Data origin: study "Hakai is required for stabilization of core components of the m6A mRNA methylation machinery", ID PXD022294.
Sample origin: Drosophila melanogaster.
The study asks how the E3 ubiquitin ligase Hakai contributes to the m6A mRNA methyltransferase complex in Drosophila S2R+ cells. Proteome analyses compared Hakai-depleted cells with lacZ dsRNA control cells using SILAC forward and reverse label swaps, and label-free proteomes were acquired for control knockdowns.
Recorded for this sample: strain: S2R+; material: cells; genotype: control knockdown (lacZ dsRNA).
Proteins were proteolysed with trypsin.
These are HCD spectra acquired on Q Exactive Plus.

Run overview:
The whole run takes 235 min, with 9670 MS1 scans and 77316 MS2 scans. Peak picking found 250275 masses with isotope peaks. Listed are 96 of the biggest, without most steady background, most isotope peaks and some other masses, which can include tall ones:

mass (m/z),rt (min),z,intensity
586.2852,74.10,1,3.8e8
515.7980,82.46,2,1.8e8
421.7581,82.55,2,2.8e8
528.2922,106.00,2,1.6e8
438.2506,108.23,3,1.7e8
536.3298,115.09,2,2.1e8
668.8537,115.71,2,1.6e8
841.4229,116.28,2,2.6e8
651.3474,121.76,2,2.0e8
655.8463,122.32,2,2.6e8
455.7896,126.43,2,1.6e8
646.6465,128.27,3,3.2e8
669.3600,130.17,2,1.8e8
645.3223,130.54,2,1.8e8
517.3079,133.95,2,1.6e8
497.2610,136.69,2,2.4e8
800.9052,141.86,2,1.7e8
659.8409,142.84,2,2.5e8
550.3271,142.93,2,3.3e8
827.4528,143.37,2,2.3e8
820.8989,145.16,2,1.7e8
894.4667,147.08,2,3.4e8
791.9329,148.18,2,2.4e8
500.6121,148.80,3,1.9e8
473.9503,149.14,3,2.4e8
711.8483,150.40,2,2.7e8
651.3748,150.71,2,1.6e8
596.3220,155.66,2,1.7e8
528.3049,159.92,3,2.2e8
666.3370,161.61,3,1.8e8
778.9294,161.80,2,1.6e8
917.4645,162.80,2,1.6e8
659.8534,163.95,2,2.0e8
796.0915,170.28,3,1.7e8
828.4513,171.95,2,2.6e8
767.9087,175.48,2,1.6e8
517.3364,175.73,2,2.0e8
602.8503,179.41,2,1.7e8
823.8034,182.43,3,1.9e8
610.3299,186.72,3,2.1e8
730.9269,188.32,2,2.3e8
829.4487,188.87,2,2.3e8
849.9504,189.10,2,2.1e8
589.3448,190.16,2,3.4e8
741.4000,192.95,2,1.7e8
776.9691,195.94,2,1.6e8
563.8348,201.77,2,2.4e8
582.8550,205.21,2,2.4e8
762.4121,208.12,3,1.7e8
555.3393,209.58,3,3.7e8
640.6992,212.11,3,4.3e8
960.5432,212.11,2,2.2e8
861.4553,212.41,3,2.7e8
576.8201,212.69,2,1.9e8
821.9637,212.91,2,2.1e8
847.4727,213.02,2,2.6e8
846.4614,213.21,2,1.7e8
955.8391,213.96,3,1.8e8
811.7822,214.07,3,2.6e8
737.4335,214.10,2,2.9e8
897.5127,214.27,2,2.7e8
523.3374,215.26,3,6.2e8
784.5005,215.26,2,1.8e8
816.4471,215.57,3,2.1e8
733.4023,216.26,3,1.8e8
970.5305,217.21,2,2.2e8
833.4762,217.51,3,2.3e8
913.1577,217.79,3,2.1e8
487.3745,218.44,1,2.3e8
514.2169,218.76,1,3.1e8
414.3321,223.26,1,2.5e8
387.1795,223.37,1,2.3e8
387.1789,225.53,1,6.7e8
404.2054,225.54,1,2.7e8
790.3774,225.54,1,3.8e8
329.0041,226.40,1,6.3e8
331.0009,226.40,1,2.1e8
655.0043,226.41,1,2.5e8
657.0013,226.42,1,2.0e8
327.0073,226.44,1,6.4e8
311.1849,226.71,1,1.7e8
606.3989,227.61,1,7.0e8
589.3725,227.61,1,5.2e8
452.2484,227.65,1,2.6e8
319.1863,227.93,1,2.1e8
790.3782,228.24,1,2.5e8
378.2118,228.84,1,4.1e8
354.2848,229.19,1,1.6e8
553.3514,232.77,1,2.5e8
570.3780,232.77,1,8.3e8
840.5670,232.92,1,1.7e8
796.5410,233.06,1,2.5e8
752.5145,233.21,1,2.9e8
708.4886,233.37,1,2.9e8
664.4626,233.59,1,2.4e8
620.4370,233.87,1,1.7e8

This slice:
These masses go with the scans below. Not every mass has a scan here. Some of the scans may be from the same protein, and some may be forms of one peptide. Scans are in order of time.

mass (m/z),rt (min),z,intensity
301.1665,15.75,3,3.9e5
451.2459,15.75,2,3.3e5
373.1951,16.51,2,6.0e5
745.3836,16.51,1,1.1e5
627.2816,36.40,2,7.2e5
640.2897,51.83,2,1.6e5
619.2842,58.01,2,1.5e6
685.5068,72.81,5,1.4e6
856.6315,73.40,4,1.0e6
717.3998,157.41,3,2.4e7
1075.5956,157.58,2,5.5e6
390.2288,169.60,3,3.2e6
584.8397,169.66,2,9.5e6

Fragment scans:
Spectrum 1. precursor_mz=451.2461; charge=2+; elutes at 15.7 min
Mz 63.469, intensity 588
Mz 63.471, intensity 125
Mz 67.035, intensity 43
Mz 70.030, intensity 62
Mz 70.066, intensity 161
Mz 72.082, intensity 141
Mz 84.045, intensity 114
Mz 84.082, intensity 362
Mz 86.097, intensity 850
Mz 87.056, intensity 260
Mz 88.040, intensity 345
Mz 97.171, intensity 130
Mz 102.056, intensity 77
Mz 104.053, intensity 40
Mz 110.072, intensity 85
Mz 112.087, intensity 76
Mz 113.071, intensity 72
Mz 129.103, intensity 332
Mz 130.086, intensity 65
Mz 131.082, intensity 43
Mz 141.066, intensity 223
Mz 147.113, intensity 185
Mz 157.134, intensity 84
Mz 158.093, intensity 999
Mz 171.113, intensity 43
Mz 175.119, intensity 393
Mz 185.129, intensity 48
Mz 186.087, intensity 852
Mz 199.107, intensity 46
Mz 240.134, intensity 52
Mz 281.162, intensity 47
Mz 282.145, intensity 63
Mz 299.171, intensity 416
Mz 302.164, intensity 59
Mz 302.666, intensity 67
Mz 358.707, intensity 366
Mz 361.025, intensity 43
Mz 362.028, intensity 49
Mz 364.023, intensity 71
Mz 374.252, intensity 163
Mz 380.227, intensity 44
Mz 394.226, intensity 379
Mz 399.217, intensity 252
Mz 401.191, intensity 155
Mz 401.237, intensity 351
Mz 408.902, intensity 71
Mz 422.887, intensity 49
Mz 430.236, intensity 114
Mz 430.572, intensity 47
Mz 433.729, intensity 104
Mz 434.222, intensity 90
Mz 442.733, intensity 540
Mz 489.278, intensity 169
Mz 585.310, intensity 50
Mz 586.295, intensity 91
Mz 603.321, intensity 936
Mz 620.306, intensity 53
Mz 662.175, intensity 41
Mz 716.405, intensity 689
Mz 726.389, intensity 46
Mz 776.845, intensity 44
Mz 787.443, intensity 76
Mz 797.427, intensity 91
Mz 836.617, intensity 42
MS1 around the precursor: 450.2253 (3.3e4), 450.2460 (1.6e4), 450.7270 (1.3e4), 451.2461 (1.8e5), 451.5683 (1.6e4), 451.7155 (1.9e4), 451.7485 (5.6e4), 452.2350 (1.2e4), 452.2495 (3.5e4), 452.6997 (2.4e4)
Peptide: NALNDAKR
Assignment confidence: almost certain
Annotated peaks: K-NH3 immonium 84.082, L/I immonium 86.097, a(1) 87.056, D immonium 88.040, R-NH3 immonium 112.087, AL-CO internal 157.134, a(2) 158.093, y(1) 175.119, AL internal 185.129, b(2) 186.087, b(3)-H2O 281.162, b(3)-NH3 282.145, b(3) 299.171, y(5)²⁺ 302.164, y(6)²⁺ 358.707, y(3) 374.252, y(7)²⁺ 394.226, parent-NH3²⁺ 442.733, y(4) 489.278, y(5)-H2O 585.310, y(5)-NH3 586.295, y(5) 603.321, y(6) 716.405, y(7) 787.443

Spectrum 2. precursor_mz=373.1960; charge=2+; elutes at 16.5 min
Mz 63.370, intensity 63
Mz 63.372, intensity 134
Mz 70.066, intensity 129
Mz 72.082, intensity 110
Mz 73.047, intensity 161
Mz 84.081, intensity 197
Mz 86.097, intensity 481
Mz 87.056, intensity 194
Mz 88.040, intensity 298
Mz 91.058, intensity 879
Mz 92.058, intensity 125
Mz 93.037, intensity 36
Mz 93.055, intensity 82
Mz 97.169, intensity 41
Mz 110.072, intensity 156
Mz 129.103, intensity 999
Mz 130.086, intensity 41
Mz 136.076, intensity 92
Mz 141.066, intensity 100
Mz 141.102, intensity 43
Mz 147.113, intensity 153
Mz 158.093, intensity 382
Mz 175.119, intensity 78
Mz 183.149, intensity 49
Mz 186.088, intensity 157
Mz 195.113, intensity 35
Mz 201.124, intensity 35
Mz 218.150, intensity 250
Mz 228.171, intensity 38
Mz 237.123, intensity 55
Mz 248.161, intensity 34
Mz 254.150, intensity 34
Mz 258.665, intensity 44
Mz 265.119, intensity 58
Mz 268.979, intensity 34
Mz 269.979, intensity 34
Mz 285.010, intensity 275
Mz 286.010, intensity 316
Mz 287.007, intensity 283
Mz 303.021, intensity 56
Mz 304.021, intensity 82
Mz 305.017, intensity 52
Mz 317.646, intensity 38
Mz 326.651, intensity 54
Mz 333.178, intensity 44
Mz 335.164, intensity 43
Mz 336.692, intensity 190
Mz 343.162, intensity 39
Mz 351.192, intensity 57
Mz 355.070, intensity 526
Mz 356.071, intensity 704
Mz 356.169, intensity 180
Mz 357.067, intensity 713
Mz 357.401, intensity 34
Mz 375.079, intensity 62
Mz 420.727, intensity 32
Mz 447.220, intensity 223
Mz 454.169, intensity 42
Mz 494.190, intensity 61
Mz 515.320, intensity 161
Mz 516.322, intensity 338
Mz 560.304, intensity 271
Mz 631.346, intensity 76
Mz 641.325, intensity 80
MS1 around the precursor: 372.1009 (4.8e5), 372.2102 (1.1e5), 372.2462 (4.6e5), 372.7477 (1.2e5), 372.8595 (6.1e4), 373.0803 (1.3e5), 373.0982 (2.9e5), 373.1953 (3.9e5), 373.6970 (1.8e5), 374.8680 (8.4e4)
Compared with scan 1, this peptide measures about 156.10 Da lighter. The peaks in common include scan 1's b(2). Moved by the same mass: scan 1's y(3) to 218.150 (y(2) here), y(4) to 333.178 (y(3) here), y(5) to 447.220 (y(4) here), y(6) to 560.304 (y(5) here), y(7) to 631.346 (y(6) here).
Peptide: NALNDAK
Assignment confidence: almost certain
Annotated peaks: K-NH3 immonium 84.081, L/I immonium 86.097, a(1) 87.056, D immonium 88.040, y(1)-H2O 129.103, y(1)-NH3 130.086, y(1) 147.113, a(2) 158.093, b(2) 186.088, y(2)-NH3 201.124, y(2) 218.150, y(3) 333.178, LND internal 343.162, y(4) 447.220, y(5) 560.304, y(6) 631.346

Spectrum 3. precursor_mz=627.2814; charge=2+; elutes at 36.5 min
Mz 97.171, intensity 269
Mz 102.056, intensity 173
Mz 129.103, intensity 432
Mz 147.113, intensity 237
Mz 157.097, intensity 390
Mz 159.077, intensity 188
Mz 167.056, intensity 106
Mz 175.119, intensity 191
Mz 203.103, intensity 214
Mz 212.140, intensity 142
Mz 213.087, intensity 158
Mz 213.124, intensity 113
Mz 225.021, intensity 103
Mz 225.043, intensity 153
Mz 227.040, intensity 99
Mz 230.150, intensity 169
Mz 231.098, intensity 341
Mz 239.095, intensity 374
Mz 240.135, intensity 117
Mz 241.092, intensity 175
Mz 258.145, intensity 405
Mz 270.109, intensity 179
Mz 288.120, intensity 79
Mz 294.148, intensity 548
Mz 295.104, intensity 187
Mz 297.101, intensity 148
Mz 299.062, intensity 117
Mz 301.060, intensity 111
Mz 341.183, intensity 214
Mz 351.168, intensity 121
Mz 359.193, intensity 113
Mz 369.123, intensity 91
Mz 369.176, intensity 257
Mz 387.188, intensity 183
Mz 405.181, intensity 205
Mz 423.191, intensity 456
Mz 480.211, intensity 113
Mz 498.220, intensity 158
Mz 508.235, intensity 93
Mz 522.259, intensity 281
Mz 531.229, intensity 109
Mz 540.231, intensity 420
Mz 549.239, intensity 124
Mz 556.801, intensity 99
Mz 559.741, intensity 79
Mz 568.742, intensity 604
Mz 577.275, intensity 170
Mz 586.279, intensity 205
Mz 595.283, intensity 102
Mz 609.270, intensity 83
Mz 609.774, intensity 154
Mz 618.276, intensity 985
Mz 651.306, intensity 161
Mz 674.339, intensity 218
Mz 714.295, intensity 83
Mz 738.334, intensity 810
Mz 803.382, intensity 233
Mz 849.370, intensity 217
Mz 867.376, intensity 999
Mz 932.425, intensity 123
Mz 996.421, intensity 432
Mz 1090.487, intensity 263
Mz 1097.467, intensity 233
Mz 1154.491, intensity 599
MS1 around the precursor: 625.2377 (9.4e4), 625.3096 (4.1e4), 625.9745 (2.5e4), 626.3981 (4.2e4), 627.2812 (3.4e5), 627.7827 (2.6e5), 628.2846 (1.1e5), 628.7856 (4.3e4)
Peptide: VGTEESEVEM[Oxidation]K
Assignment confidence: almost certain
Annotated peaks: E immonium 102.056, a(2) 129.103, y(1) 147.113, b(2) 157.097, GT internal 159.077, TE-CO internal 203.103, TE-H2O internal 213.087, a(3) 230.150, TE internal 231.098, b(3)-H2O 240.135, b(3) 258.145, GTE-H2O internal 270.109, GTE internal 288.120, y(2) 294.148, a(4) 359.193, b(4)-H2O 369.176, b(4) 387.188, y(3)-H2O 405.181, y(3) 423.191, b(5)-H2O 498.220, y(4) 522.259, y(9)-H2O²⁺ 540.231, y(9)²⁺ 549.239, y(10)-H2O²⁺ 568.742, parent-CH4SO²⁺ 595.283, parent-H2O²⁺ 618.276, y(5) 651.306, y(6)-CH4SO 674.339, b(7)-H2O 714.295, y(6) 738.334, y(7)-CH4SO 803.382, y(7)-H2O 849.370, y(7) 867.376, y(8)-CH4SO 932.425, y(8) 996.421, y(10)-CH4SO 1090.487, y(9) 1097.467, y(10) 1154.491

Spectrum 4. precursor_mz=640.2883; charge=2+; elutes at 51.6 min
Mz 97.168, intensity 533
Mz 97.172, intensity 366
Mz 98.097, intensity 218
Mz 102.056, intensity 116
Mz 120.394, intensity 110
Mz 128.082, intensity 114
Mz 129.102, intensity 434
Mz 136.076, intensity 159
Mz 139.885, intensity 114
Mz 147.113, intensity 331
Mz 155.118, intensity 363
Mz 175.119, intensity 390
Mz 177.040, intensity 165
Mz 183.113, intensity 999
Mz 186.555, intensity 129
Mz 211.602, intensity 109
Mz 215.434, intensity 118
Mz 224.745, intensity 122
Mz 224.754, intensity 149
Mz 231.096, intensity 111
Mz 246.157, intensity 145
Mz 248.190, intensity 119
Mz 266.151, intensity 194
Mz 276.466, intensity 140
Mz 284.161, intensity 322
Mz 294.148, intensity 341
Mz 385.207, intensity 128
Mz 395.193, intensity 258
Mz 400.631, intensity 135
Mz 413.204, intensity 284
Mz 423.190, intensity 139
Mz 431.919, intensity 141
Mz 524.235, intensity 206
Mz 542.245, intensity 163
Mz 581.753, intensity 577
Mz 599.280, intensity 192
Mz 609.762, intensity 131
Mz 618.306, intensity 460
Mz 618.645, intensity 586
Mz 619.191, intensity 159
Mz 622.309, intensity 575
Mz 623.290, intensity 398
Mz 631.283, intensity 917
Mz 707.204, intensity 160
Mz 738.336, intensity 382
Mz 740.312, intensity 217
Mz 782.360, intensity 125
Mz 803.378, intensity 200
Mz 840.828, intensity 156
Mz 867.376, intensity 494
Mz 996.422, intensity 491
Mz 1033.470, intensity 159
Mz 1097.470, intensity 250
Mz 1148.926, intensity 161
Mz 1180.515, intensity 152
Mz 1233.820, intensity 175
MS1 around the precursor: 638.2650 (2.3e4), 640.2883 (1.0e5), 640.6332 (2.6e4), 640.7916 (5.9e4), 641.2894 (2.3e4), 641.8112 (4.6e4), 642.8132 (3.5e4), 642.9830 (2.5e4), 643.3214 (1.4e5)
Compared with scan 3, this peptide measures about 26.01 Da heavier. The peaks in common include that scan's y(1), y(2), y(3), y(6), y(7), y(8) and y(9). Shifted by that mass: that scan's b(2) to 183.113, b(3) to 284.161, b(4) to 413.204.
Peptide: [Delta:H(2)C(2)]-VGTEESEVEM[Oxidation]K
Assignment confidence: more likely than not
Annotated peaks: a(1) 98.097, E immonium 102.056, y(1)-H2O 129.102, y(1) 147.113, a(2) 155.118, b(2) 183.113, TE internal 231.096, b(3)-H2O 266.151, b(3) 284.161, y(2) 294.148, a(4) 385.207, b(4)-H2O 395.193, b(4) 413.204, y(3) 423.190, b(5)-H2O 524.235, b(5) 542.245, parent-H2O²⁺ 631.283, y(6) 738.336, b(7)-H2O 740.312, y(7)-CH4SO 803.378, y(7) 867.376, y(8) 996.422, y(9)-CH4SO 1033.470, y(9) 1097.470

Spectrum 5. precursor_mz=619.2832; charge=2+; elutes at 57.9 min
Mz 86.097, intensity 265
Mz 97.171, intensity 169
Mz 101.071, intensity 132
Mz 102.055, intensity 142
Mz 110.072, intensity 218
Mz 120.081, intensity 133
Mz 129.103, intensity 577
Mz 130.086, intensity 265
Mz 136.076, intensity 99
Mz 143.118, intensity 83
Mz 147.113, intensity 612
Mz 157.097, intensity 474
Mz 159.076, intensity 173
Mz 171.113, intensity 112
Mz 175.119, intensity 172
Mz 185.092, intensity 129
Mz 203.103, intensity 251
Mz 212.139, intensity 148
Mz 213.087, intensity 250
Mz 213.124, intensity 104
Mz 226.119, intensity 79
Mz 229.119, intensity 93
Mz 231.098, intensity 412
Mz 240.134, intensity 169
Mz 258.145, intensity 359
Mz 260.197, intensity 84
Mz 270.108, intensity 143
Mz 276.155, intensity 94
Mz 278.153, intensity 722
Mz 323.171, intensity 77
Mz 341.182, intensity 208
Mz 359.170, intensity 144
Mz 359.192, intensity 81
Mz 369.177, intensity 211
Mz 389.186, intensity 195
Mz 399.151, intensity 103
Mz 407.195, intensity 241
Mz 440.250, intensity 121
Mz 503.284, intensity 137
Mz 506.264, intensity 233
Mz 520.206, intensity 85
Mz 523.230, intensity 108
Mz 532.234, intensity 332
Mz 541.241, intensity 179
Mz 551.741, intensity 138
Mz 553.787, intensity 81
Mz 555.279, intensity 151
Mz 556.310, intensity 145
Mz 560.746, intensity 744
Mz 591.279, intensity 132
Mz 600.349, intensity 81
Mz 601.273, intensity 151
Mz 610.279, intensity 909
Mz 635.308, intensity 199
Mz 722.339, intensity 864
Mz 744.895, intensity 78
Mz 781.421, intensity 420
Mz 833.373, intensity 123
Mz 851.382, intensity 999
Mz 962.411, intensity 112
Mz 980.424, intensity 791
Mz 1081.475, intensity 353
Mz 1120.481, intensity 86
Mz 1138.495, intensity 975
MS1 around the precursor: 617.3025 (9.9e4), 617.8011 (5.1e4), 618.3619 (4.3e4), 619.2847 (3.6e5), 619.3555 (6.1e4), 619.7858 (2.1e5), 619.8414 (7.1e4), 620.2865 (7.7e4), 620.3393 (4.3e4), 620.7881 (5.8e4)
Compared with scan 3, the neutral mass is about 16.00 Da lighter. Shared peaks include scan 3's b(2), b(3) and y(1). Shifted by that mass: that scan's y(2) to 278.153, y(3) to 407.195, y(4) to 506.264, y(5) to 635.308, y(6) to 722.339.
Peptide: VGTEESEVEMK
Assignment confidence: almost certain
Annotated peaks: E immonium 102.055, a(2) 129.103, y(1)-NH3 130.086, y(1) 147.113, b(2) 157.097, GT internal 159.076, TE-CO internal 203.103, TE-H2O internal 213.087, EV internal 229.119, TE internal 231.098, b(3)-H2O 240.134, b(3) 258.145, y(2) 278.153, b(4)-H2O 369.177, y(3)-H2O 389.186, y(3) 407.195, y(4) 506.264, y(9)-H2O²⁺ 532.234, y(9)²⁺ 541.241, y(10)-H2O²⁺ 560.746, parent-H2O²⁺ 610.279, y(5) 635.308, y(6) 722.339, y(7)-H2O 833.373, y(7) 851.382, y(8)-H2O 962.411, y(8) 980.424, y(9) 1081.475, y(10)-H2O 1120.481, y(10) 1138.495

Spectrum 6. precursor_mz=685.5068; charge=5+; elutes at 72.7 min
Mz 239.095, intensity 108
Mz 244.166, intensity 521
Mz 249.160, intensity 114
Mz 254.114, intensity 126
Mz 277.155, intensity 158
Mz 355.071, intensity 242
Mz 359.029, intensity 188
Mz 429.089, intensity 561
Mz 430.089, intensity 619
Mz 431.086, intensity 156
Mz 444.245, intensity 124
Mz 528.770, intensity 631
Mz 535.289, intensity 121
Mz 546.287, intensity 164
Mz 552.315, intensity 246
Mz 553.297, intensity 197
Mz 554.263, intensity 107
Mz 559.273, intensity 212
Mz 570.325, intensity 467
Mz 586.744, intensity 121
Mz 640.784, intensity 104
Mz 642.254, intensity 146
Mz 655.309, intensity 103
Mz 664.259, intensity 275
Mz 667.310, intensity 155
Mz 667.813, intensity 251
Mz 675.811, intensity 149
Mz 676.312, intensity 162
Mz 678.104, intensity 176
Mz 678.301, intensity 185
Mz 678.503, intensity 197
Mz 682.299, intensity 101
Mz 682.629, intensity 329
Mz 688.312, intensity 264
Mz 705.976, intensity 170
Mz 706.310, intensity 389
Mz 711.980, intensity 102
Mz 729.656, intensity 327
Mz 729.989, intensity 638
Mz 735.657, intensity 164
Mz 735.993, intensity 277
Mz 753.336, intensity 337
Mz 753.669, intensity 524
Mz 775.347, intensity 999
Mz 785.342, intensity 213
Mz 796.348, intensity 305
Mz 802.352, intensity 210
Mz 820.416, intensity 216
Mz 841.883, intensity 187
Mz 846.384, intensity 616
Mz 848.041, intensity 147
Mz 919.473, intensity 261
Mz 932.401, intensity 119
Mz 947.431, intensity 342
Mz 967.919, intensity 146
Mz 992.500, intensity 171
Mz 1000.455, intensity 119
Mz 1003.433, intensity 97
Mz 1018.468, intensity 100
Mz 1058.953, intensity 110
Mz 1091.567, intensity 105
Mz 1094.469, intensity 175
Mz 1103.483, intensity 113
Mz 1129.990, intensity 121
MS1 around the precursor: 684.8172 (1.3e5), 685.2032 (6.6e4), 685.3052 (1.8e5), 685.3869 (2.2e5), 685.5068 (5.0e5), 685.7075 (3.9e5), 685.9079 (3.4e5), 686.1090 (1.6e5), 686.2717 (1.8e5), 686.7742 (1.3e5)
Peptide: QAAAEEN[Deamidated]QEHKEHM[Oxidation]GQVEAAAEATASEDAEPK
Assignment confidence: less likely
Competing matches: QAAAEENQEHKEHM[Oxidation]GQVEAAAEATASEDAEPK picked at isotope +1 (less likely); QAAAEENQEHKEHM[Oxidation]GQ[Deamidated]VEAAAEATASEDAEPK (less likely); Q[Deamidated]AAAEENQEHKEHM[Oxidation]GQVEAAAEATASEDAEPK (less likely)
Either deamidation, or the instrument picked a heavier isotope.
Annotated peaks, assuming the first: y(2) 244.166, b(3)-NH3 254.114, y(4) 444.245, y(5) 559.273, y(6) 688.312, y(21)³⁺ 729.656, y(21)³⁺ 13C 729.989, b(20)³⁺ 735.993, y(7) 775.347, y(8) 846.384, y(9) 947.431, b(17)²⁺ 967.919, y(10)-H2O 1000.455, y(10) 1018.468, b(19)-H2O²⁺ 1058.953, b(20)-H2O²⁺ 1094.469, b(20)²⁺ 1103.483, b(21)-H2O²⁺ 1129.990

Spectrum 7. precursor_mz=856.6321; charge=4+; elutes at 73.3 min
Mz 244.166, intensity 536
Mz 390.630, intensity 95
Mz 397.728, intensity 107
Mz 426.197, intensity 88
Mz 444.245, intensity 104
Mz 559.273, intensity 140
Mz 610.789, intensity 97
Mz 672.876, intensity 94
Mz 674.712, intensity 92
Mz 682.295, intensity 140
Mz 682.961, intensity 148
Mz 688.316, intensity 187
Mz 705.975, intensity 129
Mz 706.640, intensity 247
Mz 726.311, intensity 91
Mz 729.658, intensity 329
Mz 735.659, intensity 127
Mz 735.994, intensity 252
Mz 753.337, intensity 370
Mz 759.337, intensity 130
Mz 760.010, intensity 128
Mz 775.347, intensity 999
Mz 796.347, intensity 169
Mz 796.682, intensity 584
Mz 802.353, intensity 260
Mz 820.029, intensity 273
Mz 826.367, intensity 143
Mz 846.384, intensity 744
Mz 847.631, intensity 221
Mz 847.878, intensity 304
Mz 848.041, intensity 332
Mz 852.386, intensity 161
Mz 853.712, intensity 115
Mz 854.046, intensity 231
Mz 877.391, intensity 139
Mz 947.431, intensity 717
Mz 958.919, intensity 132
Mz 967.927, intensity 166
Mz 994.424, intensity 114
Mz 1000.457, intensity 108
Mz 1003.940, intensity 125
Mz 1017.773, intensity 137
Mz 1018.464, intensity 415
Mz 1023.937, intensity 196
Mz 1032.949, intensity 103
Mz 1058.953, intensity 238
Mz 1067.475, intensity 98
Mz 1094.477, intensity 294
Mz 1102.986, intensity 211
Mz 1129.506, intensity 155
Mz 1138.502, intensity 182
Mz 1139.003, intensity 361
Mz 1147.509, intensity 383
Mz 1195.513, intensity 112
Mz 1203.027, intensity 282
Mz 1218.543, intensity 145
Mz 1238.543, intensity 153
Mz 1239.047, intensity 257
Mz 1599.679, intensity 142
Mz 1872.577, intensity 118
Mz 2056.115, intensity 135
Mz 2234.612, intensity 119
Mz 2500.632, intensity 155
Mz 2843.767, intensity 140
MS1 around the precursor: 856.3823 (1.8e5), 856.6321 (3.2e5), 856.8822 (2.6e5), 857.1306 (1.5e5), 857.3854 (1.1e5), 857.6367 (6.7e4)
Peptide: QAAAEENQEHKEHM[Oxidation]GQVEAAAEATASEDAEPK picked at isotope +1
Assignment confidence: highly likely
Annotated peaks: y(2) 244.166, y(4) 444.245, y(5) 559.273, y(6) 688.316, y(21)³⁺ 729.658, b(20)³⁺ 735.659, b(20)³⁺ 13C 735.994, b(21)³⁺ 759.337, y(7) 775.347, b(22)³⁺ 802.353, y(8) 846.384, y(9) 947.431, b(17)-NH3²⁺ 958.919, y(10)-H2O 1000.457, y(10) 1018.464, b(19)-NH3²⁺ 1058.953, b(19)²⁺ 1067.475, b(20)-NH3²⁺ 1094.477, b(20)²⁺ 1102.986, y(11)-H2O 1129.506, b(21)²⁺ 1138.502, b(21)²⁺ 13C 1139.003, y(11) 1147.509, b(22)²⁺ 1203.027, y(12) 1218.543, b(23)²⁺ 1238.543, b(23)²⁺ 13C 1239.047

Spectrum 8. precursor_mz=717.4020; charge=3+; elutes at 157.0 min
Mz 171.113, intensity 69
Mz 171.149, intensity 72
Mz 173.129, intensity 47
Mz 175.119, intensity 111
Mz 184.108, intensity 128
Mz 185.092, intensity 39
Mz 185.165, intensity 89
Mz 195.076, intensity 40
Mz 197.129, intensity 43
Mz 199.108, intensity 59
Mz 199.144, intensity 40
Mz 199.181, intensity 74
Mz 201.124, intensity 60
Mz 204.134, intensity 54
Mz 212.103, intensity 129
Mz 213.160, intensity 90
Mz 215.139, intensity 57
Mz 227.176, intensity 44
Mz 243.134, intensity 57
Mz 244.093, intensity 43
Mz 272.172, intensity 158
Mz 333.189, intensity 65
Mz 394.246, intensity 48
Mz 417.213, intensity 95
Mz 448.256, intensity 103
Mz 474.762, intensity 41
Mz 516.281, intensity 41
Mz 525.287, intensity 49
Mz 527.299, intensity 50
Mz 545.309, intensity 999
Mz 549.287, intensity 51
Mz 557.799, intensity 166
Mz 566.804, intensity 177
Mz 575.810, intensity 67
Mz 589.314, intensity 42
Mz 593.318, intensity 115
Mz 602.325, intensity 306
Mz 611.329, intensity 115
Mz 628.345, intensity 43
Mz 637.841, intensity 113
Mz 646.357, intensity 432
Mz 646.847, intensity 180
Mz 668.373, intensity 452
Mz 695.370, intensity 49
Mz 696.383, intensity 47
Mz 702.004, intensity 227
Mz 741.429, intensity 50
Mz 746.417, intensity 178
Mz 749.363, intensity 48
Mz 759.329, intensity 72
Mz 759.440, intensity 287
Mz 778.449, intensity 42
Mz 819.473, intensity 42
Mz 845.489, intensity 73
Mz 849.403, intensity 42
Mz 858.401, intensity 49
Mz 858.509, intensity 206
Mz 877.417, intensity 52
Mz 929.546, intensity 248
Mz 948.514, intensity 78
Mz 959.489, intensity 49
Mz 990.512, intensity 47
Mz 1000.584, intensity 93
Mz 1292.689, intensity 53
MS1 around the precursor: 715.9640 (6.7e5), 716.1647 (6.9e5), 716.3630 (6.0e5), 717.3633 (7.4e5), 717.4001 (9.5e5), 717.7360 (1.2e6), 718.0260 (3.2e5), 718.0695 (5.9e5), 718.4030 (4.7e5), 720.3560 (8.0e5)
Peptide: NPPAKPTLETTAAVLTPPFGK
Assignment confidence: almost certain
Annotated peaks: AV internal 171.113, a(2) 184.108, VL-CO internal 185.165, b(2)-NH3 195.076, TL-H2O internal 197.129, PT internal 199.108, y(2) 204.134, b(2) 212.103, VL internal 213.160, TL internal 215.139, LE internal 243.134, PPAK internal 394.246, y(4) 448.256, b(9)²⁺ 474.762, b(10)-H2O²⁺ 516.281, b(10)²⁺ 525.287, y(5) 545.309, b(11)-H2O²⁺ 566.804, b(11)²⁺ 575.810, b(12)-H2O²⁺ 602.325, b(12)²⁺ 611.329, y(6)-H2O 628.345, b(13)-H2O²⁺ 637.841, y(6) 646.357, b(13)²⁺ 646.847, b(14)²⁺ 696.383, y(7)-H2O 741.429, y(7) 759.440, b(8) 819.473, y(8) 858.509, y(9) 929.546, b(9) 948.514, y(10) 1000.584, b(13) 1292.689

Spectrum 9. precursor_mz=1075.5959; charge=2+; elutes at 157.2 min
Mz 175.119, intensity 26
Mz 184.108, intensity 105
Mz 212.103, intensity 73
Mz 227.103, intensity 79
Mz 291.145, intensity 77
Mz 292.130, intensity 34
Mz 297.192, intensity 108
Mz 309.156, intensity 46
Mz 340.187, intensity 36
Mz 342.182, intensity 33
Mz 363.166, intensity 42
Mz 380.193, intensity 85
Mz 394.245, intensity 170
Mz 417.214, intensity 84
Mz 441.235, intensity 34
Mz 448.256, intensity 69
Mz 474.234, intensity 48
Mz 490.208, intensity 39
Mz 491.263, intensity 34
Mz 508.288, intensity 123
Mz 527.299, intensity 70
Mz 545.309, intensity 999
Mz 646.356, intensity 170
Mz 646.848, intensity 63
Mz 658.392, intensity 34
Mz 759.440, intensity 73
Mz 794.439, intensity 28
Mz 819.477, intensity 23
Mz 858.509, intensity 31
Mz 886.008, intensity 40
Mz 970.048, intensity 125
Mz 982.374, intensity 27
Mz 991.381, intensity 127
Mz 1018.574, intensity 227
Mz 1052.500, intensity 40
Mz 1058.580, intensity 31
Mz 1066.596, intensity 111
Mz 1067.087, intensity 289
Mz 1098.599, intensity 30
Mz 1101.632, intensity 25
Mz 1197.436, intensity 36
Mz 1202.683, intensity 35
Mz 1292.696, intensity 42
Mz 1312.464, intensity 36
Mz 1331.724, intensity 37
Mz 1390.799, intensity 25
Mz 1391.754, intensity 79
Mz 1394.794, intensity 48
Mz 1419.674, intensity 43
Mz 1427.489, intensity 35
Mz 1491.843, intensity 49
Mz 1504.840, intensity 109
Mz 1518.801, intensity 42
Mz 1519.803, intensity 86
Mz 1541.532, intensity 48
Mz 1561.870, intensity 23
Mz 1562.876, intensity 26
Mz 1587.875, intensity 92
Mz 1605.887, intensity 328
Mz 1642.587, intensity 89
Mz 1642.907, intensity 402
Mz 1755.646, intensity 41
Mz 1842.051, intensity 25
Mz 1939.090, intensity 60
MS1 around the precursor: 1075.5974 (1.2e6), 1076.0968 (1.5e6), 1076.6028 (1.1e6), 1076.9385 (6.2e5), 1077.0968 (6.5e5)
The same neutral mass as scan 8, in a different charge state and at about the same time. Recurring here: that scan's b(8), b(13), b(13)²⁺, y(4), y(5), y(6), y(7) and y(8).
Peptide: NPPAKPTLETTAAVLTPPFGK
Assignment confidence: almost certain
Annotated peaks: a(2) 184.108, b(2) 212.103, b(3)-H2O 291.145, b(3)-NH3 292.130, PAK internal 297.192, b(3) 309.156, PPF internal 342.182, b(4)-NH3 363.166, b(4) 380.193, PPAK internal 394.245, PTLE internal 441.235, y(4) 448.256, b(5)-NH3 491.263, b(5) 508.288, y(5) 545.309, y(6) 646.356, b(13)²⁺ 646.848, y(7) 759.440, b(16)-H2O²⁺ 794.439, b(8) 819.477, y(8) 858.509, y(17)²⁺ 886.008, y(19)²⁺ 970.048, y(20)²⁺ 1018.574, parent-H2O²⁺ 1066.596, parent-NH3²⁺ 1067.087, y(11) 1101.632, y(12) 1202.683, b(13) 1292.696, y(13) 1331.724, b(14) 1391.754, b(15) 1504.840, b(16)-H2O 1587.875, b(16) 1605.887, y(16) 1642.907, y(18) 1842.051, y(19) 1939.090

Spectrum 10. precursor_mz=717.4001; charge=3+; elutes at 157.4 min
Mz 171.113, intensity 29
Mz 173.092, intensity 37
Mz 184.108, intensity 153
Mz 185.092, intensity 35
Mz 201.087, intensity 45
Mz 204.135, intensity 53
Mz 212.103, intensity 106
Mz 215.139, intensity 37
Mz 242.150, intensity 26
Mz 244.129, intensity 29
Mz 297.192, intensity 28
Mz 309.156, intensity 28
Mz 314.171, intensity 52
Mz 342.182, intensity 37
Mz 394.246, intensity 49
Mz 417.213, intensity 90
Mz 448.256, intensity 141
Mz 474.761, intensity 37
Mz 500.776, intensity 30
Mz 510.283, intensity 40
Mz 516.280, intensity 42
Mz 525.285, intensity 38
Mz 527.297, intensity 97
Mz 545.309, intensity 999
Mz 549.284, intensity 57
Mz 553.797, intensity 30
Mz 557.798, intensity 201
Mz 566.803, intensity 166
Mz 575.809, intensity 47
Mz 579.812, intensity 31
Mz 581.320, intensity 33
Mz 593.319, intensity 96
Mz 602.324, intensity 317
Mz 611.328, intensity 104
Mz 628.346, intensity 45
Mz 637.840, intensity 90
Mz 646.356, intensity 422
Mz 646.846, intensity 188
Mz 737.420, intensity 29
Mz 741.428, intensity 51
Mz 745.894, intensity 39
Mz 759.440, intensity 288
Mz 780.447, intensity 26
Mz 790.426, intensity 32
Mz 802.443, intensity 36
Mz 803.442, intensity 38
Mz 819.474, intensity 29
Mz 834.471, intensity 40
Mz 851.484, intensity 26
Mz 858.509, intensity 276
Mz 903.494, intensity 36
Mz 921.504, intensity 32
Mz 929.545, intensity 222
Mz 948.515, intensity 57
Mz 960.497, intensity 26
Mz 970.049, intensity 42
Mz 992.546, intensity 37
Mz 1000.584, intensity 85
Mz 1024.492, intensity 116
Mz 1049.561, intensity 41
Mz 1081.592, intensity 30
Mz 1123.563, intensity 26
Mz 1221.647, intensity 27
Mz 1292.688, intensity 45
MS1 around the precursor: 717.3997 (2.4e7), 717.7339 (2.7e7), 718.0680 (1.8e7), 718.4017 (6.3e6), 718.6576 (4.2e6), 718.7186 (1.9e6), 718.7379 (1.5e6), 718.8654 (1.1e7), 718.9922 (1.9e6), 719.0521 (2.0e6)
Same neutral mass as scan 9, in a different charge state and at about the same time. The peaks in common include that scan's b(13), b(13)²⁺, y(4), y(5), y(6), y(7), y(8) and y(19)²⁺.
Peptide: NPPAKPTLETTAAVLTPPFGK
Assignment confidence: almost certain
Annotated peaks: AV internal 171.113, TA internal 173.092, a(2) 184.108, y(2) 204.135, b(2) 212.103, TL internal 215.139, AAV internal 242.150, TAA internal 244.129, PAK internal 297.192, b(3) 309.156, PPF internal 342.182, PPAK internal 394.246, y(4) 448.256, b(9)²⁺ 474.761, b(10)-H2O²⁺ 516.280, b(10)²⁺ 525.285, y(5) 545.309, b(11)-H2O²⁺ 566.803, b(11)²⁺ 575.809, b(12)-H2O²⁺ 602.324, b(12)²⁺ 611.328, y(6)-H2O 628.346, b(13)-H2O²⁺ 637.840, y(6) 646.356, b(13)²⁺ 646.846, y(7)-H2O 741.428, y(7) 759.440, b(8)-NH3 802.443, b(16)²⁺ 803.442, b(8) 819.474, y(8) 858.509, y(9) 929.545, b(9) 948.515, y(19)²⁺ 970.049, y(10) 1000.584, b(10) 1049.561, b(12) 1221.647, b(13) 1292.688

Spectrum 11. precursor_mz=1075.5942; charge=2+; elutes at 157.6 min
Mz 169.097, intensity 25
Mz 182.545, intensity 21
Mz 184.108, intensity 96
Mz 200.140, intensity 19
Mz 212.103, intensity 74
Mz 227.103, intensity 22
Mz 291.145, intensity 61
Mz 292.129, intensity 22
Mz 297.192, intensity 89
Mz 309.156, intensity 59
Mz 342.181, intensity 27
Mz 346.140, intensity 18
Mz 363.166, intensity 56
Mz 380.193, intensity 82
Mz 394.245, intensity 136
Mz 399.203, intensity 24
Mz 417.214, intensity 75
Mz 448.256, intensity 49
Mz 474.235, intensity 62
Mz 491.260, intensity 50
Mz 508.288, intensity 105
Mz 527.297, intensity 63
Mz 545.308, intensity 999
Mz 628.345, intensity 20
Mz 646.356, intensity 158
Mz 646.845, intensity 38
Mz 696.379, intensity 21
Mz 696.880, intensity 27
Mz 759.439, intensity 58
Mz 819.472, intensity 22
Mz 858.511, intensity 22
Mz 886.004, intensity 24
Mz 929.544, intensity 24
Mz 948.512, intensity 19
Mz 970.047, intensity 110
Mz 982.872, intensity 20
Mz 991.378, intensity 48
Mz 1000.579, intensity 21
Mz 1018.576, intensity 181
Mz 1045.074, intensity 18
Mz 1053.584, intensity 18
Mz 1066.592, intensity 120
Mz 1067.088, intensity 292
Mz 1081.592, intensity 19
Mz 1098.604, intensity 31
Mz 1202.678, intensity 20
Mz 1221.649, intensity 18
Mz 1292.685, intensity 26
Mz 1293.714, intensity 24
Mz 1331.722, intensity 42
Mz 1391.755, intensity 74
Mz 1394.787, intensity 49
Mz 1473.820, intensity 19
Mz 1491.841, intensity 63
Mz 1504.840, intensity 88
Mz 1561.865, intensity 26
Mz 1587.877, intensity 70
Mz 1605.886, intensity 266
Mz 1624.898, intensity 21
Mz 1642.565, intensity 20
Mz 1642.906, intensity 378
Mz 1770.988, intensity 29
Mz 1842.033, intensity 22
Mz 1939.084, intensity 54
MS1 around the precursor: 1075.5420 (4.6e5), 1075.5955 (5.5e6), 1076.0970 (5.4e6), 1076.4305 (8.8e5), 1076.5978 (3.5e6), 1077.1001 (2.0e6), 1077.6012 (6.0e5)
The same precursor as scan 9 and at about the same time. Shared peaks include that scan's y(12), y(13), y(16), y(17)²⁺, y(18), y(19), y(19)²⁺ and y(20)²⁺.
Peptide: NPPAKPTLETTAAVLTPPFGK
Assignment confidence: almost certain
Annotated peaks: PA internal 169.097, a(2) 184.108, AK internal 200.140, b(2) 212.103, b(3)-H2O 291.145, b(3)-NH3 292.129, PAK internal 297.192, b(3) 309.156, PPF internal 342.181, b(4)-NH3 363.166, b(4) 380.193, PPAK internal 394.245, PPFG internal 399.203, y(4) 448.256, b(5)-NH3 491.260, b(5) 508.288, y(5) 545.308, y(6)-H2O 628.345, y(6) 646.356, b(13)²⁺ 646.845, b(14)²⁺ 696.379, b(14)²⁺ 13C 696.880, y(7) 759.439, b(8) 819.472, y(8) 858.511, y(17)²⁺ 886.004, y(9) 929.544, b(9) 948.512, y(19)²⁺ 970.047, y(10) 1000.579, y(20)²⁺ 1018.576, parent-H2O²⁺ 1066.592, parent-NH3²⁺ 1067.088, y(12) 1202.678, b(12) 1221.649, b(13) 1292.685, y(13) 1331.722, b(14) 1391.755, b(15) 1504.840, b(16)-H2O 1587.877, b(16) 1605.886, y(16)-H2O 1624.898, y(16) 1642.906, y(17) 1770.988, y(18) 1842.033, y(19) 1939.084

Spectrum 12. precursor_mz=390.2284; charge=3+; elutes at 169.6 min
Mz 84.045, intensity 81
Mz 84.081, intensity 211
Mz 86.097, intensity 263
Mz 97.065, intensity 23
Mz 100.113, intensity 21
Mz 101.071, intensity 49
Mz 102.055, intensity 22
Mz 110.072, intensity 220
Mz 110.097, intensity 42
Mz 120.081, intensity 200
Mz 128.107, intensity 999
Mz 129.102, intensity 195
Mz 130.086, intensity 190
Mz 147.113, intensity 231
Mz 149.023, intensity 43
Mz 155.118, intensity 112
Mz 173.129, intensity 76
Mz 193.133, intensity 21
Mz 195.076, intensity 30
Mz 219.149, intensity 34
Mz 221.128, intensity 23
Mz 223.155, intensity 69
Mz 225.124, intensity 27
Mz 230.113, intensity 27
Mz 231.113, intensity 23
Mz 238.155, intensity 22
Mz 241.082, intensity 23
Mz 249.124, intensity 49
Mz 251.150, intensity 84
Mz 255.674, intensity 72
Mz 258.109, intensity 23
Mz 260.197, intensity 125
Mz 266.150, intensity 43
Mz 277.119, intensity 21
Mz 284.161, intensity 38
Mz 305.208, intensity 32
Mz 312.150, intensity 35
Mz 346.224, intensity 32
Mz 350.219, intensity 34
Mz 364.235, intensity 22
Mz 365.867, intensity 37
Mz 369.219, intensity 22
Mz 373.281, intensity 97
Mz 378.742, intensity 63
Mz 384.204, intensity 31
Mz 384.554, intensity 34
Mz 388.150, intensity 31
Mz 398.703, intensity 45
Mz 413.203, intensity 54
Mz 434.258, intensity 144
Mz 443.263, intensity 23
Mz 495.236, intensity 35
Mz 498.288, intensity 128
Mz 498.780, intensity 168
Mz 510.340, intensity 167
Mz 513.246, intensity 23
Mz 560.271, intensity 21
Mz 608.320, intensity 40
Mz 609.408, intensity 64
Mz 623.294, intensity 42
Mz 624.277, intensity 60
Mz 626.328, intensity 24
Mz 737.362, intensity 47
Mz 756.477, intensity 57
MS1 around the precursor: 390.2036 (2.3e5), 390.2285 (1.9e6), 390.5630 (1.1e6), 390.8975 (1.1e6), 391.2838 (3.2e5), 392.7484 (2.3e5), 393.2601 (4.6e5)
Peptide: [Acetyl]-LQEFVHILK
Assignment confidence: highly likely
Annotated peaks: E-H2O immonium 84.045, K-NH3 immonium 84.081, L/I immonium 86.097, Q immonium 101.071, E immonium 102.055, H immonium 110.072, F immonium 120.081, a(1) 128.107, y(1)-H2O 129.102, y(1)-NH3 130.086, y(1) 147.113, HI-CO internal 223.155, QE-CO internal 230.113, EF-CO internal 249.124, HI internal 251.150, y(4)²⁺ 255.674, QE internal 258.109, y(2) 260.197, b(2)-H2O 266.150, EF internal 277.119, b(2) 284.161, y(5)²⁺ 305.208, VHI internal 350.219, HIL internal 364.235, y(3) 373.281, y(6)²⁺ 378.742, FVH internal 384.204, parent-NH3³⁺ 384.554, b(6)²⁺ 398.703, b(3) 413.203, y(7)-H2O²⁺ 434.258, y(7)²⁺ 443.263, y(8)-H2O²⁺ 498.288, y(8)-NH3²⁺ 498.780, y(4) 510.340, EFVH internal 513.246, b(4) 560.271, y(5) 609.408, y(6) 756.477

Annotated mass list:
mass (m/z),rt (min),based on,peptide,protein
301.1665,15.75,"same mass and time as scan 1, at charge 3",NALNDAKR,fmt
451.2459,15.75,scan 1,NALNDAKR,fmt
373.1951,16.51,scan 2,NALNDAK,fmt
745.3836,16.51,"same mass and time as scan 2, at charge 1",NALNDAK,fmt
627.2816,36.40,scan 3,VGTEESEVEM[Oxidation]K,fmt
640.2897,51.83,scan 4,[Delta:H(2)C(2)]-VGTEESEVEM[Oxidation]K (uncertain),"fmt, if the peptide is right"
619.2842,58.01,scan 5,VGTEESEVEMK,fmt
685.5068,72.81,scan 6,QAAAEEN[Deamidated]QEHKEHM[Oxidation]GQVEAAAEATASEDAEPK (only a guess),"fmt, if the peptide is right"
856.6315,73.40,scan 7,QAAAEENQEHKEHM[Oxidation]GQVEAAAEATASEDAEPK picked at isotope +1,fmt
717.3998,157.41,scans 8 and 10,NPPAKPTLETTAAVLTPPFGK,fmt
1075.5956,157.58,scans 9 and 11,NPPAKPTLETTAAVLTPPFGK,fmt
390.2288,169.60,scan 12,[Acetyl]-LQEFVHILK,fmt
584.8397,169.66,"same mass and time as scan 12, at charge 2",[Acetyl]-LQEFVHILK,fmt

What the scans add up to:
- Scans 1, 2, 3, 5, 7, 8, 9, 10, 11 and 12: 6 peptides of SD02803p (fmt, Q95R81). These scans cover residues 334-363, 450-468 and 499-530 of its 987 residues. Scans 4 and 6 may belong here too.